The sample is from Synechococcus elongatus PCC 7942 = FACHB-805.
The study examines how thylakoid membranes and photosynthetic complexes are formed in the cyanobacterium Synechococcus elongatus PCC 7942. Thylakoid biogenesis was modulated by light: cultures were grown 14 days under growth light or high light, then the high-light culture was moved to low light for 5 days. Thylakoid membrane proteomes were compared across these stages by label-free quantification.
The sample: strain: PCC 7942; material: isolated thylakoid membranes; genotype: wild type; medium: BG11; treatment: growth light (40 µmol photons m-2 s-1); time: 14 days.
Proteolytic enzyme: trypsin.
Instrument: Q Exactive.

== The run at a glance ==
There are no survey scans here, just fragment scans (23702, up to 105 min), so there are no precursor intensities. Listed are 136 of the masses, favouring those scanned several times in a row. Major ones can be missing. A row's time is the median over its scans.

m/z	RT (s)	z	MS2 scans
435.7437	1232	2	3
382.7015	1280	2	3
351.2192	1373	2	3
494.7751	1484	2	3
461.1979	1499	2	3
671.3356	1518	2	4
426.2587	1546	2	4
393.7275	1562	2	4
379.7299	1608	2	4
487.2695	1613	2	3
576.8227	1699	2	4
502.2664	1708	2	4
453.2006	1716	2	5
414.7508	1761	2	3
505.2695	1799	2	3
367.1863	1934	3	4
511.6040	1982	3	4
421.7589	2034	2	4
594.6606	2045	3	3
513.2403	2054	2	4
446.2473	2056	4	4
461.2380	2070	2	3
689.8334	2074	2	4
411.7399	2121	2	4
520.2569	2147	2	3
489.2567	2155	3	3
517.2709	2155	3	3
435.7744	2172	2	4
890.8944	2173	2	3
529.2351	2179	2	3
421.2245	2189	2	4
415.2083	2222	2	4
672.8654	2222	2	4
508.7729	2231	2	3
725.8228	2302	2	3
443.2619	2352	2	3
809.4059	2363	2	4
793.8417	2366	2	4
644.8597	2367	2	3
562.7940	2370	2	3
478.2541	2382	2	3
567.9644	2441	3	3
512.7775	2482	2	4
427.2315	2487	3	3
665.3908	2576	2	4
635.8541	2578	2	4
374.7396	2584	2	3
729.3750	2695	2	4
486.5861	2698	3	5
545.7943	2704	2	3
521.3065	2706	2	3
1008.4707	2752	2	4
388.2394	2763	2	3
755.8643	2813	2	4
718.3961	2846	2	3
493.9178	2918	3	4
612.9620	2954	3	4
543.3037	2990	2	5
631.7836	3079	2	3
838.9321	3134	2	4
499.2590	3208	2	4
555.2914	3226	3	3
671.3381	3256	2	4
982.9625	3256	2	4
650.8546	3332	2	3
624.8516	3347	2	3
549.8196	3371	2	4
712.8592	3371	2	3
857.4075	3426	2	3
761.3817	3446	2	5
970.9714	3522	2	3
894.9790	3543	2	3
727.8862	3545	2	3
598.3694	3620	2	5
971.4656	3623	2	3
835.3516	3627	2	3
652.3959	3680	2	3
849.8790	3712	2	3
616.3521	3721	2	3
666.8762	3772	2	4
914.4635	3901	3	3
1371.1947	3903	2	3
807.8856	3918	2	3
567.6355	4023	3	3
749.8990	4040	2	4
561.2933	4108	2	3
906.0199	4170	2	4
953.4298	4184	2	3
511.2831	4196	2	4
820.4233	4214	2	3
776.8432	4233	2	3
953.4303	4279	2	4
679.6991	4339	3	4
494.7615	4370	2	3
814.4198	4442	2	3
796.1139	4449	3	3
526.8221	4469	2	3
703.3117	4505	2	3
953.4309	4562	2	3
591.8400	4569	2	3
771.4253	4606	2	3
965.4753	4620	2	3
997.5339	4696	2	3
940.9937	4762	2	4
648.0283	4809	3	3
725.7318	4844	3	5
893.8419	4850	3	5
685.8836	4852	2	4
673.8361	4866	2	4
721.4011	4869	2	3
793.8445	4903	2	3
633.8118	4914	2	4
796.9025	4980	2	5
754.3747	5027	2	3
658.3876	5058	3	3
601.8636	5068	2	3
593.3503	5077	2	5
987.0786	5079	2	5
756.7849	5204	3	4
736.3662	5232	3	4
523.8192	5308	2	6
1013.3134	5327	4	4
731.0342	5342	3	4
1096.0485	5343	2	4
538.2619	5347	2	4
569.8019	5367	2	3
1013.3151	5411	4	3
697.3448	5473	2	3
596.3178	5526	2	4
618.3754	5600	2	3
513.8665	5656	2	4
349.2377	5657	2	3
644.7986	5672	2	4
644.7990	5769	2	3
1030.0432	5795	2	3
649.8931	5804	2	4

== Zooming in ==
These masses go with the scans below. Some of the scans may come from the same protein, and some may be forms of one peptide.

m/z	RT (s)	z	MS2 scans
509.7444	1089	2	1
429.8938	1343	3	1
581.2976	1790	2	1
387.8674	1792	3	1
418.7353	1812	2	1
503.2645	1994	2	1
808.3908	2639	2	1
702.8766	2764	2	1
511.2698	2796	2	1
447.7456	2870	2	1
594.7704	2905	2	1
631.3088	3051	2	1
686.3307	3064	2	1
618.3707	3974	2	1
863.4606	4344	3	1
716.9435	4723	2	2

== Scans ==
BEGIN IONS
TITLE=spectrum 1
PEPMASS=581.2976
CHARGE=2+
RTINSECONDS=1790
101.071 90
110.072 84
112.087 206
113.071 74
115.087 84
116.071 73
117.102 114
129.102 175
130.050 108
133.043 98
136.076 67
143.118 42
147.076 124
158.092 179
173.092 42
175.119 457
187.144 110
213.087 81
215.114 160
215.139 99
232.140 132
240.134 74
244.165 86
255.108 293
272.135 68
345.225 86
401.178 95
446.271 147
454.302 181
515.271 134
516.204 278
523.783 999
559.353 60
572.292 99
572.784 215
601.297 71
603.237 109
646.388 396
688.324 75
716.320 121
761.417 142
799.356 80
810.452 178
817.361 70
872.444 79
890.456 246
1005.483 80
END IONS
Putative peptide: DREDSITLGR, confident
Fragment assignments:
523.783,y(9)^2
175.119,y(1)
646.388,y(6)
255.108,b(2)-17
516.204,b(4)
890.456,y(8)
572.784,prec-17^2
112.087,R-17 immonium
158.092,y(1)-17
215.114,y(2)-17
446.271,y(4)
761.417,y(7)
515.271,y(9)-17^2
232.140,y(2)
716.320,b(6)
187.144,internal IT-28
603.237,b(5)
215.139,internal IT
572.292,prec-18^2
401.178,b(3)
345.225,y(3)
799.356,b(7)-18
872.444,y(8)-18
688.324,a(6)
817.361,b(7)
272.135,b(2)
559.353,y(5)

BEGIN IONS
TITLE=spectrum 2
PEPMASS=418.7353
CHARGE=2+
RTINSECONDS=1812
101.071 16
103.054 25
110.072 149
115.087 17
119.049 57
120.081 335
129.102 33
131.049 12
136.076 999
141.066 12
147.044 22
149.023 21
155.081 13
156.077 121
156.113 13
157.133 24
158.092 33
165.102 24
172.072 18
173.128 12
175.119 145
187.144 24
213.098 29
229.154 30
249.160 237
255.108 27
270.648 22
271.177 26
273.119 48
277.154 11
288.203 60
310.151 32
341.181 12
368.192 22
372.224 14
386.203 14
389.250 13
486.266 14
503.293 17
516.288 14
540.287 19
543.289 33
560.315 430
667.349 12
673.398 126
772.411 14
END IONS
Putative peptide: YLGNTIR, confident
Fragment assignments:
136.076,Y immonium
560.315,y(5)
249.160,a(2)
175.119,y(1)
673.398,y(6)
288.203,y(2)
273.119,internal GNT
158.092,y(1)-17
543.289,y(5)-17
255.108,internal GNT-18
271.177,y(2)-17
172.072,internal GN
503.293,y(4)
372.224,y(3)-17
386.203,internal LGNT
486.266,y(4)-17
389.250,y(3)
277.154,b(2)

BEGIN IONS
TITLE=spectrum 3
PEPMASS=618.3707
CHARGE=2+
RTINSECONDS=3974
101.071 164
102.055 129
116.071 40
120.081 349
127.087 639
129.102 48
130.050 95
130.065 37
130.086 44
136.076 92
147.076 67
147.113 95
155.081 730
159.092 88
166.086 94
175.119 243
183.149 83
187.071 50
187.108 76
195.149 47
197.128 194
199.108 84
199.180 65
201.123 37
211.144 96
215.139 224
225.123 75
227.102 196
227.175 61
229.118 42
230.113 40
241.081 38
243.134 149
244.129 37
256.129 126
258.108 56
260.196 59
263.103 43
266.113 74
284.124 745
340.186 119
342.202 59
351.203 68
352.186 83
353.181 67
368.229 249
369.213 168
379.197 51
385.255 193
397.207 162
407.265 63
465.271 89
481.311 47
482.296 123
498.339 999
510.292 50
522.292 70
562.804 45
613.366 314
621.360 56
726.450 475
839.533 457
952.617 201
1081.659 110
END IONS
Putative peptide: GPELLIDLPIR, confident
Fragment assignments:
498.339,y(4)
284.124,b(3)
155.081,b(2)
127.087,a(2)
726.450,y(6)
839.533,y(7)
613.366,y(5)
368.229,y(3)-17
175.119,y(1)
215.139,internal EL-28
952.617,y(8)
227.102,internal PE
385.255,y(3)
369.213,a(4)
397.207,b(4)
243.134,internal EL
102.055,E immonium
256.129,a(3)
482.296,a(5)
340.186,internal PEL
1081.659,y(9)
211.144,internal LP
199.108,internal PE-28
183.149,internal LP-28
225.123,internal EL-18
266.113,b(3)-18
199.180,internal LL-28
227.175,internal LL
342.202,internal LID
379.197,b(4)-18
510.292,b(5)
481.311,y(4)-17
229.118,internal ID
201.123,internal ID-28

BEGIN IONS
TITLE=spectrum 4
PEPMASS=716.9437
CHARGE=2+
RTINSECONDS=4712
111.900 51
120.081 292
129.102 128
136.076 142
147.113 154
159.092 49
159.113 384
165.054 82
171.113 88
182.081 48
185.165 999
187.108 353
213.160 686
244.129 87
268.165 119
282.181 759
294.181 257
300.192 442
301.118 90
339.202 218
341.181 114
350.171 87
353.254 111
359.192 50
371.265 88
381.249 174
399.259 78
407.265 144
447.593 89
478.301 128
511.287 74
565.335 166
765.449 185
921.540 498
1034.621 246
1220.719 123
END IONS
Putative peptide: LVSVLGVSLSALFK, confident
Fragment assignments:
185.165,a(2)
282.181,b(3)-18
213.160,b(2)
921.540,y(9)
300.192,b(3)
159.113,internal VS-28
187.108,internal VS
120.081,F immonium
294.181,y(2)
1034.621,y(10)
765.449,y(7)
381.249,b(4)-18
565.335,y(5)
147.113,y(1)
407.265,y(3)
129.102,y(1)-18
478.301,y(4)
1220.719,y(12)
171.113,internal LG
371.265,a(4)
244.129,internal GVS
399.259,b(4)
359.192,internal SLSA

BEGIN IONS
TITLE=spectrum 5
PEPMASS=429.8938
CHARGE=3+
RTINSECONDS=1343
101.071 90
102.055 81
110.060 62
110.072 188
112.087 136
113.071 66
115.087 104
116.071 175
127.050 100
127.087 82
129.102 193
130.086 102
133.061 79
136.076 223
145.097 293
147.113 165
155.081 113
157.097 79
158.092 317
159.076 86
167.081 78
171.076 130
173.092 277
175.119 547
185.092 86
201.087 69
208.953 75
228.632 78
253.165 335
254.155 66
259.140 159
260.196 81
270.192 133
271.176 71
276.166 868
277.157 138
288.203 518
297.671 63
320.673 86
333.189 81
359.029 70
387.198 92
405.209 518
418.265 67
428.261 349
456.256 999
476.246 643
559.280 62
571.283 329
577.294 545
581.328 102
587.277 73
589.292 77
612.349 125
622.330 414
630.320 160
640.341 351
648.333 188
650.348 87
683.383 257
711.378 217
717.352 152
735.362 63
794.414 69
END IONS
Putative peptide: LRGEPSATAETR, confident
Fragment assignments:
456.256,b(4)
276.166,y(2)
476.246,y(4)
175.119,y(1)
577.294,y(5)
405.209,y(3)
622.330,b(6)-18
640.341,b(6)
428.261,a(4)
253.165,b(2)-17
158.092,y(1)-17
145.097,internal AT-28
173.092,internal AT
683.383,a(7)
711.378,b(7)
648.333,y(6)
630.320,y(6)-18
259.140,y(2)-17
717.352,y(7)-18
277.157,b(5)^2
112.087,R-17 immonium
270.192,b(2)
612.349,a(6)
155.081,internal AT-18
387.198,y(3)-18
320.673,b(6)^2
159.076,internal SA
185.092,internal PS
127.087,b(2)-17^2
102.055,E immonium
157.097,internal PS-28
167.081,internal PS-18
228.632,b(4)^2
794.414,b(8)-18
201.087,internal AE
735.362,y(7)
559.280,y(5)-18

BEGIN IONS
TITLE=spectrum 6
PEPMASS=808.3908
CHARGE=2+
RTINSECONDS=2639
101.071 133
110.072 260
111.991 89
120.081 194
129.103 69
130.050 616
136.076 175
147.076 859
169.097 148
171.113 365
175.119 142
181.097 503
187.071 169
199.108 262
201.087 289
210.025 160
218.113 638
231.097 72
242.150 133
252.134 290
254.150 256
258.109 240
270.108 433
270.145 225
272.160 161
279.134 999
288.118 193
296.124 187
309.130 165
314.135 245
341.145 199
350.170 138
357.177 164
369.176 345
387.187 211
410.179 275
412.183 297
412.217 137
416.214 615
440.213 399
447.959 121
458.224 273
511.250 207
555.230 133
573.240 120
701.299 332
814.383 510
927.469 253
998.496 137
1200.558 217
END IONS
Putative peptide: NGHTYQLLASDPTAQ, confident
Fragment assignments:
147.076,y(1)
218.113,y(2)
130.050,y(1)-17
416.214,y(4)
814.383,b(7)
181.097,internal PT-18
171.113,internal PT-28
701.299,b(6)
252.134,internal PTA-18
201.087,y(2)-17
410.179,b(4)
199.108,internal PT
110.072,H immonium
254.150,internal LAS-18
927.469,b(8)
314.135,internal DPT
270.145,internal PTA
1200.558,b(11)
387.187,internal LASD
296.124,internal DPT-18
136.076,Y immonium
309.130,b(3)
272.160,internal LAS
998.496,b(9)
101.071,Q immonium
242.150,internal QL
555.230,b(5)-18
573.240,b(5)

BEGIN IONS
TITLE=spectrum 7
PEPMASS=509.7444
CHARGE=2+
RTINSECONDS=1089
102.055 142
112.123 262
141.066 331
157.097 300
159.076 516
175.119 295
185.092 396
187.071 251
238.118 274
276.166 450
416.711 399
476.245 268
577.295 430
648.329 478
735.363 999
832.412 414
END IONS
Compared with scan 5, this peptide measures about 269.19 Da lighter. Shared peaks include scan 5's y(1), y(2), y(4), y(5), y(6) and y(7). Shifted by that mass: scan 5's b(4) to 187.071 (b(2) here).
Putative peptide: GEPSATAETR, confident
Fragment assignments:
735.363,y(7)
159.076,a(2)
648.329,y(6)
276.166,y(2)
577.295,y(5)
832.412,y(8)
416.711,y(8)^2
185.092,internal PS
157.097,internal PS-28
175.119,y(1)
476.245,y(4)
187.071,b(2)
102.055,E immonium

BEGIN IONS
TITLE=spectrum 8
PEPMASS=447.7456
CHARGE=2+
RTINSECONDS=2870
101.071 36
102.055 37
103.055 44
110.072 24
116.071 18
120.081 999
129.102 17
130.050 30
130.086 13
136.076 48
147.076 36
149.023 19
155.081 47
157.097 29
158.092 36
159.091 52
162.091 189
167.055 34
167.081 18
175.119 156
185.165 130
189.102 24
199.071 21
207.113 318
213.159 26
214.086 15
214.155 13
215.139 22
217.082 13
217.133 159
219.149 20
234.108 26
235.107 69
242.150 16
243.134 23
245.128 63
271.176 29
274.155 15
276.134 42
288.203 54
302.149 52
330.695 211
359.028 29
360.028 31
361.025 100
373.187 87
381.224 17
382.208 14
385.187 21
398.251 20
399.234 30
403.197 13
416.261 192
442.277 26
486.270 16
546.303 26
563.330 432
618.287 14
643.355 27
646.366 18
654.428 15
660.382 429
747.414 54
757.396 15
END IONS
Putative peptide: FSPFQIR, confident
Fragment assignments:
120.081,F immonium
563.330,y(4)
660.382,y(5)
207.113,a(2)
330.695,y(5)^2
416.261,y(3)
217.133,internal PF-28
175.119,y(1)
373.187,internal PFQ
235.107,b(2)
245.128,internal PF
288.203,y(2)
747.414,y(6)
276.134,internal FQ
101.071,Q immonium
158.092,y(1)-17
399.234,y(3)-17
271.176,y(2)-17
643.355,y(5)-17
546.303,y(4)-17
398.251,y(3)-18
242.150,internal QI
486.270,internal PFQI
214.155,internal QI-28

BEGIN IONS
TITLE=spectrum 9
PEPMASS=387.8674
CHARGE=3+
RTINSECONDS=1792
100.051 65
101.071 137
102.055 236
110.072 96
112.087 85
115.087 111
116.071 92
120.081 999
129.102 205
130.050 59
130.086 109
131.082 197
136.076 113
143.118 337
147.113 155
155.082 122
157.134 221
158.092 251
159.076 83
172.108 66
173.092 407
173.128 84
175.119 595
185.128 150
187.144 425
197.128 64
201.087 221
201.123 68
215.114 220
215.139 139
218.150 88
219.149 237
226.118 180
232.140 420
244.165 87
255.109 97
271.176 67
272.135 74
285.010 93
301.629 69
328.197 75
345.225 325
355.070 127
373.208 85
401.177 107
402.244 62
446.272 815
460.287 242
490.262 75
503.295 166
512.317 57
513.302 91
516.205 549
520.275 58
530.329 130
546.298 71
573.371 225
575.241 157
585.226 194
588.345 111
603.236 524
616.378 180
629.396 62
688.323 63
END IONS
The same neutral mass as scan 1, at another charge and at about the same time. The peaks in common include that scan's b(2), b(3), b(4), b(5), y(1), y(2), y(3) and y(4).
Putative peptide: DREDSITLGR, confident
Fragment assignments:
446.272,y(4)
175.119,y(1)
516.205,b(4)
603.236,b(5)
232.140,y(2)
345.225,y(3)
158.092,y(1)-17
102.055,E immonium
215.114,y(2)-17
585.226,b(5)-18
575.241,a(5)
401.177,b(3)
255.109,b(2)-17
112.087,R-17 immonium
328.197,y(3)-17
272.135,b(2)
271.176,y(5)-18^2

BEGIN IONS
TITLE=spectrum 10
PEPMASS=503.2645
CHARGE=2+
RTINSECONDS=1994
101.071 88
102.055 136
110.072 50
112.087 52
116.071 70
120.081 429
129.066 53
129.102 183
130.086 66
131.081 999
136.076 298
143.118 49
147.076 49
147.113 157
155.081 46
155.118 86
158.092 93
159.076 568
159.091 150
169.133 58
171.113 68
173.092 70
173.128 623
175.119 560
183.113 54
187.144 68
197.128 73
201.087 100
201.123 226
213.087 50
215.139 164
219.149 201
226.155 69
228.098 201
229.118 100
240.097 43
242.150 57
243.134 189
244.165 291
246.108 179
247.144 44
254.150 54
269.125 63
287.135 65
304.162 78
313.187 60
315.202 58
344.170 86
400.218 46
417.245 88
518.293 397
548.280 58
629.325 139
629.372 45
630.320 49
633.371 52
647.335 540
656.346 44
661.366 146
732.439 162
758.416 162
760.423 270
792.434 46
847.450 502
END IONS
Putative peptide: SASLETLER, confident
Fragment assignments:
131.081,a(2)
173.128,internal SL-28
159.076,b(2)
175.119,y(1)
647.335,y(5)
847.450,y(7)
518.293,y(4)
760.423,y(6)
201.123,internal SL
228.098,b(3)-18
243.134,internal LE
246.108,b(3)
215.139,internal TL
629.325,y(5)-18
102.055,E immonium
158.092,y(1)-17
417.245,y(3)
304.162,y(2)
197.128,internal TL-18
187.144,internal TL-28
287.135,y(2)-17
183.113,internal SL-18
112.087,R-17 immonium
400.218,y(3)-17

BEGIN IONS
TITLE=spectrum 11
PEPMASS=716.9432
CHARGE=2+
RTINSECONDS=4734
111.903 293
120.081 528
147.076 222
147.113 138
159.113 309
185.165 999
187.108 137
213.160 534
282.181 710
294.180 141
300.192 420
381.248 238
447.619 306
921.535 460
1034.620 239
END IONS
Same precursor as scan 4 and at about the same time. Shared peaks include that scan's b(2), b(3), y(1), y(2), y(9) and y(10).
Putative peptide: LVSVLGVSLSALFK, probable
Fragment assignments:
185.165,a(2)
282.181,b(3)-18
213.160,b(2)
120.081,F immonium
921.535,y(9)
300.192,b(3)
159.113,internal VS-28
1034.620,y(10)
381.248,b(4)-18
294.180,y(2)
147.113,y(1)
187.108,internal VS

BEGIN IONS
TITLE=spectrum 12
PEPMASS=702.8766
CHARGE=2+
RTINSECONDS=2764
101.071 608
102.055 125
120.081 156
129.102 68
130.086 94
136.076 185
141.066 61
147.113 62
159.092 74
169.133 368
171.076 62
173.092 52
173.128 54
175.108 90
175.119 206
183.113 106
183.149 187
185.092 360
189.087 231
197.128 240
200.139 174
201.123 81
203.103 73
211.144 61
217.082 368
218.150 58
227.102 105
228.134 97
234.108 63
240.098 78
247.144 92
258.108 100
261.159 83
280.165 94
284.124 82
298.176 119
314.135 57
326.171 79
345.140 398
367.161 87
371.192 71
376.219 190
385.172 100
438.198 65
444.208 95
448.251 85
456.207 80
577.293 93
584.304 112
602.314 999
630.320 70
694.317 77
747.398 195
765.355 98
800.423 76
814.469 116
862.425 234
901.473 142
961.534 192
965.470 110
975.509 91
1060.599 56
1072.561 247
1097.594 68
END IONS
Putative peptide: SEQVFLVPEGTAK, probable
Fragment assignments:
602.314,y(6)
101.071,Q immonium
345.140,b(3)
217.082,b(2)
189.087,a(2)
961.534,y(9)
376.219,y(4)
200.139,y(2)-18
120.081,F immonium
102.055,E immonium
814.469,y(8)
584.304,y(6)-18
385.172,internal PEGT
444.208,b(4)
130.086,y(1)-17
284.124,internal PEG
201.123,y(2)-17
456.207,internal PEGTA
326.171,internal VPE
129.102,y(1)-18
147.113,y(1)
218.150,y(2)
1060.599,y(10)

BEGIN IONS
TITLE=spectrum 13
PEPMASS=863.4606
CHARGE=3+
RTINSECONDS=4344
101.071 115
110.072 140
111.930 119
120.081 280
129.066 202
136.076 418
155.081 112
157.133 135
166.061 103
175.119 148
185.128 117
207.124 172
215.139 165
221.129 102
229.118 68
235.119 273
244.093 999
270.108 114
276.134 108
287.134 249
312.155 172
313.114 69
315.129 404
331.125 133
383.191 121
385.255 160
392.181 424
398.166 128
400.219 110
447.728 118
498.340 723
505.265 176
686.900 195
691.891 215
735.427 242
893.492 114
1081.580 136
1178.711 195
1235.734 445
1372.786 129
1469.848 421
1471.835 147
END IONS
Compared with scan 3, this peptide measures about 1352.63 Da heavier. The peaks in common include that scan's y(1), y(3) and y(4).
Putative peptide: AGDALTFQSDIPHGPELLIDLPIR, probable
Fragment assignments:
244.093,b(3)
498.340,y(4)
1235.734,y(11)
1469.848,y(13)
315.129,b(4)
120.081,F immonium
235.119,internal PH
287.134,a(4)
735.427,y(13)^2
129.066,b(2)
686.900,y(12)^2
1178.711,y(10)
207.124,internal PH-28
215.139,internal LT
385.255,y(3)
175.119,y(1)
110.072,H immonium
157.133,internal AL-28
331.125,internal QSD
1372.786,y(12)
185.128,internal AL
101.071,a(2)
155.081,internal GP
276.134,internal FQ
313.114,internal QSD-18
229.118,internal DI

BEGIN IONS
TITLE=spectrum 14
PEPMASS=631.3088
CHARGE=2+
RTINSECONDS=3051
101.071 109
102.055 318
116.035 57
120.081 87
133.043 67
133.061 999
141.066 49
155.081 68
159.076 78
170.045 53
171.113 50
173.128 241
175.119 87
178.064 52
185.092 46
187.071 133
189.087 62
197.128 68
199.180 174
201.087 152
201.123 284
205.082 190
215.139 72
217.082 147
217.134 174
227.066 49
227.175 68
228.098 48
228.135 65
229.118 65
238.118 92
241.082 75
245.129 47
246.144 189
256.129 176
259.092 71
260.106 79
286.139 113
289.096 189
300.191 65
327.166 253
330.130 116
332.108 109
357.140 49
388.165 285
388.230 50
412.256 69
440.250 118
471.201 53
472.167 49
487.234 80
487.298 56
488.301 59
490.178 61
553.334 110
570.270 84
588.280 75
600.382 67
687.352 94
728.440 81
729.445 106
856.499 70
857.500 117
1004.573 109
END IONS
Putative peptide: not identified
Part of the spectrum fits: TGPFQQIVNVR (2+), giving b(2) 159.076, y(1) 175.119, b(3) 256.129, y(3) 388.230, y(4) 487.298, y(5) 600.382, y(6) 728.440, y(7) 856.499

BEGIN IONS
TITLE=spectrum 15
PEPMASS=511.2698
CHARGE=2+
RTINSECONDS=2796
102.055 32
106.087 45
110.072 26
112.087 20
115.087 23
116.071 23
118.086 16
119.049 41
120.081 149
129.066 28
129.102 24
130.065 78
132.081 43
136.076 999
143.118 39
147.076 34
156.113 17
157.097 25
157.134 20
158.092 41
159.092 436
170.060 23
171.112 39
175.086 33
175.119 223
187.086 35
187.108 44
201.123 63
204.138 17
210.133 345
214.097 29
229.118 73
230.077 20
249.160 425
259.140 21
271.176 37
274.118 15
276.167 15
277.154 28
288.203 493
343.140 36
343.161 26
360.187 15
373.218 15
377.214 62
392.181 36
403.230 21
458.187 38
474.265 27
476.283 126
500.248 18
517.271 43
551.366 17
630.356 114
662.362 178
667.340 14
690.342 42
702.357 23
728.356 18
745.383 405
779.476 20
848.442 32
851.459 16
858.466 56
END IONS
Putative peptide: YIDLNDIR, confident
Fragment assignments:
136.076,Y immonium
288.203,y(2)
249.160,a(2)
745.383,y(6)
175.119,y(1)
630.356,y(5)
229.118,internal ID
201.123,internal ID-28
858.466,y(7)
517.271,y(4)
158.092,y(1)-17
458.187,internal DLND
271.176,y(2)-17
392.181,b(3)
277.154,b(2)
343.161,internal DLN
259.140,y(4)^2
403.230,y(3)
112.087,R-17 immonium
230.077,internal ND
500.248,y(4)-17
728.356,y(6)-17

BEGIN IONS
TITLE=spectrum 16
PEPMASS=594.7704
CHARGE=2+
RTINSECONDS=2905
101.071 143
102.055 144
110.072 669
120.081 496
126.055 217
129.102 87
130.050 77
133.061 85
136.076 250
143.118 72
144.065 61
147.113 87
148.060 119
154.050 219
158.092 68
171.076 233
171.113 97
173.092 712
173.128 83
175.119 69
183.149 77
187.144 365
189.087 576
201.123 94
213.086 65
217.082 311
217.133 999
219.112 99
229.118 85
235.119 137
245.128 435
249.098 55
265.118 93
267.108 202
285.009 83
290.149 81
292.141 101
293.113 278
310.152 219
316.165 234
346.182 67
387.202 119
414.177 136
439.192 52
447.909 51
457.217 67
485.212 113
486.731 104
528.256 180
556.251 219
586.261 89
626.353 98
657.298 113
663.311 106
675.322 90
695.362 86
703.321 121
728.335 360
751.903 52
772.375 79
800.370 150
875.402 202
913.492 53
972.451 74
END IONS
Putative peptide: SEPFAAFEHPG, confident
Fragment assignments:
173.092,y(2)
110.072,H immonium
189.087,a(2)
120.081,F immonium
728.335,y(7)
217.082,b(2)
316.165,internal PFA
310.152,y(3)
875.402,y(8)
102.055,E immonium
414.177,internal FEH
387.202,internal PFAA
657.298,y(6)
485.212,internal AFEH
663.311,internal PFAAFE
486.731,y(9)^2
292.141,y(3)-18
586.261,y(5)
290.149,internal FAA
972.451,y(9)
439.192,y(4)

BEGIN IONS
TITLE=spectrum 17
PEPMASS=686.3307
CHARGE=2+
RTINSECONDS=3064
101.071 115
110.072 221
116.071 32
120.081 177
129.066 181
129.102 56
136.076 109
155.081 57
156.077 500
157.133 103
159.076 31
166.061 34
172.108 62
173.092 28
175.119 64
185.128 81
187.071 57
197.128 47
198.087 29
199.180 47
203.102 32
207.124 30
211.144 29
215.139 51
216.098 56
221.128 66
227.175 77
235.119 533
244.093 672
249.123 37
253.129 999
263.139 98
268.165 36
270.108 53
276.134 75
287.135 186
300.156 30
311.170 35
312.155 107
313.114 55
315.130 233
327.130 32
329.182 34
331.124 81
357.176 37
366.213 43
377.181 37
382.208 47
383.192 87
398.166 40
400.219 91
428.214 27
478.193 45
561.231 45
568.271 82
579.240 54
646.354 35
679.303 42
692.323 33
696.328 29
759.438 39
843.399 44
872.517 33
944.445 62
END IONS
Relative to scan 13, the neutral mass is about 1216.71 Da lighter. Shared peaks include that scan's b(2), b(3) and b(4). Moved by the same mass: scan 13's y(12) to 156.077 (y(1) here), y(13) to 253.129 (y(2) here).
Putative peptide: AGDALTFQSDIPH, confident
Fragment assignments:
253.129,y(2)
244.093,b(3)
235.119,y(2)-18
156.077,y(1)
315.130,b(4)
110.072,H immonium
287.135,a(4)
129.066,b(2)
120.081,F immonium
101.071,a(2)
157.133,internal AL-28
400.219,a(5)
568.271,y(5)
331.124,internal QSD
185.128,internal AL
276.134,internal FQ
221.128,internal TF-28
944.445,y(8)
187.071,internal DA
216.098,a(3)
313.114,internal QSD-18
215.139,internal LT
197.128,internal LT-18
478.193,internal FQSD
843.399,y(7)
366.213,y(3)
679.303,y(6)-17
357.176,internal GDAL
377.181,internal TFQ
249.123,internal TF
159.076,internal DA-28
300.156,internal DAL
696.328,y(6)
211.144,internal IP
428.214,b(5)

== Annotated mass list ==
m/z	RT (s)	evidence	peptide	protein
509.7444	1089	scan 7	GEPSATAETR	Uncharacterized protein (Q31RQ0)
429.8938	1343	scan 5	LRGEPSATAETR	Uncharacterized protein (Q31RQ0)
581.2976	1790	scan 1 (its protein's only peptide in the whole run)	DREDSITLGR	PUCC protein (Q31MC7) (rests on one peptide)
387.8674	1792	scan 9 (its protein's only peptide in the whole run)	DREDSITLGR	PUCC protein (Q31MC7) (rests on one peptide)
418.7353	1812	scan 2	YLGNTIR	Transcriptional regulator, XRE family with cupin sensor domain (Q31LK1)
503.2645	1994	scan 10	SASLETLER	Transcriptional regulator, XRE family with cupin sensor domain (Q31LK1)
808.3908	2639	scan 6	NGHTYQLLASDPTAQ	Transcriptional regulator, XRE family with cupin sensor domain (Q31LK1)
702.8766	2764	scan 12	SEQVFLVPEGTAK	Transcriptional regulator, XRE family with cupin sensor domain (Q31LK1)
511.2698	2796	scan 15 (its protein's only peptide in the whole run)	YIDLNDIR	labA (rests on one peptide)
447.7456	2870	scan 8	FSPFQIR	Uncharacterized protein (Q31RQ0)
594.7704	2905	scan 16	SEPFAAFEHPG	Transcriptional regulator, XRE family with cupin sensor domain (Q31LK1)
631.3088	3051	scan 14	unknown	-
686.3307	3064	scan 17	AGDALTFQSDIPH	Transcriptional regulator, XRE family with cupin sensor domain (Q31LK1)
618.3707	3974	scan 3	GPELLIDLPIR	Transcriptional regulator, XRE family with cupin sensor domain (Q31LK1)
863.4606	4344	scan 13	AGDALTFQSDIPHGPELLIDLPIR	Transcriptional regulator, XRE family with cupin sensor domain (Q31LK1)
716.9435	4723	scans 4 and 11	LVSVLGVSLSALFK	Transcriptional regulator, XRE family with cupin sensor domain (Q31LK1)

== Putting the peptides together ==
- Scans 2, 3, 4, 6, 10, 11, 12, 13, 16 and 17: 9 peptides of Transcriptional regulator, XRE family with cupin sensor domain (Synpcc7942_2038, Q31LK1). These scans cover residues 24-30, 63-85, 91-103, 112-126, 140-150 and 174-197 of its 230 residues.
- Scans 5, 7 and 8: 3 peptides of Uncharacterized protein (Synpcc7942_0237, Q31RQ0). These scans cover residues 103-121 of its 192 residues.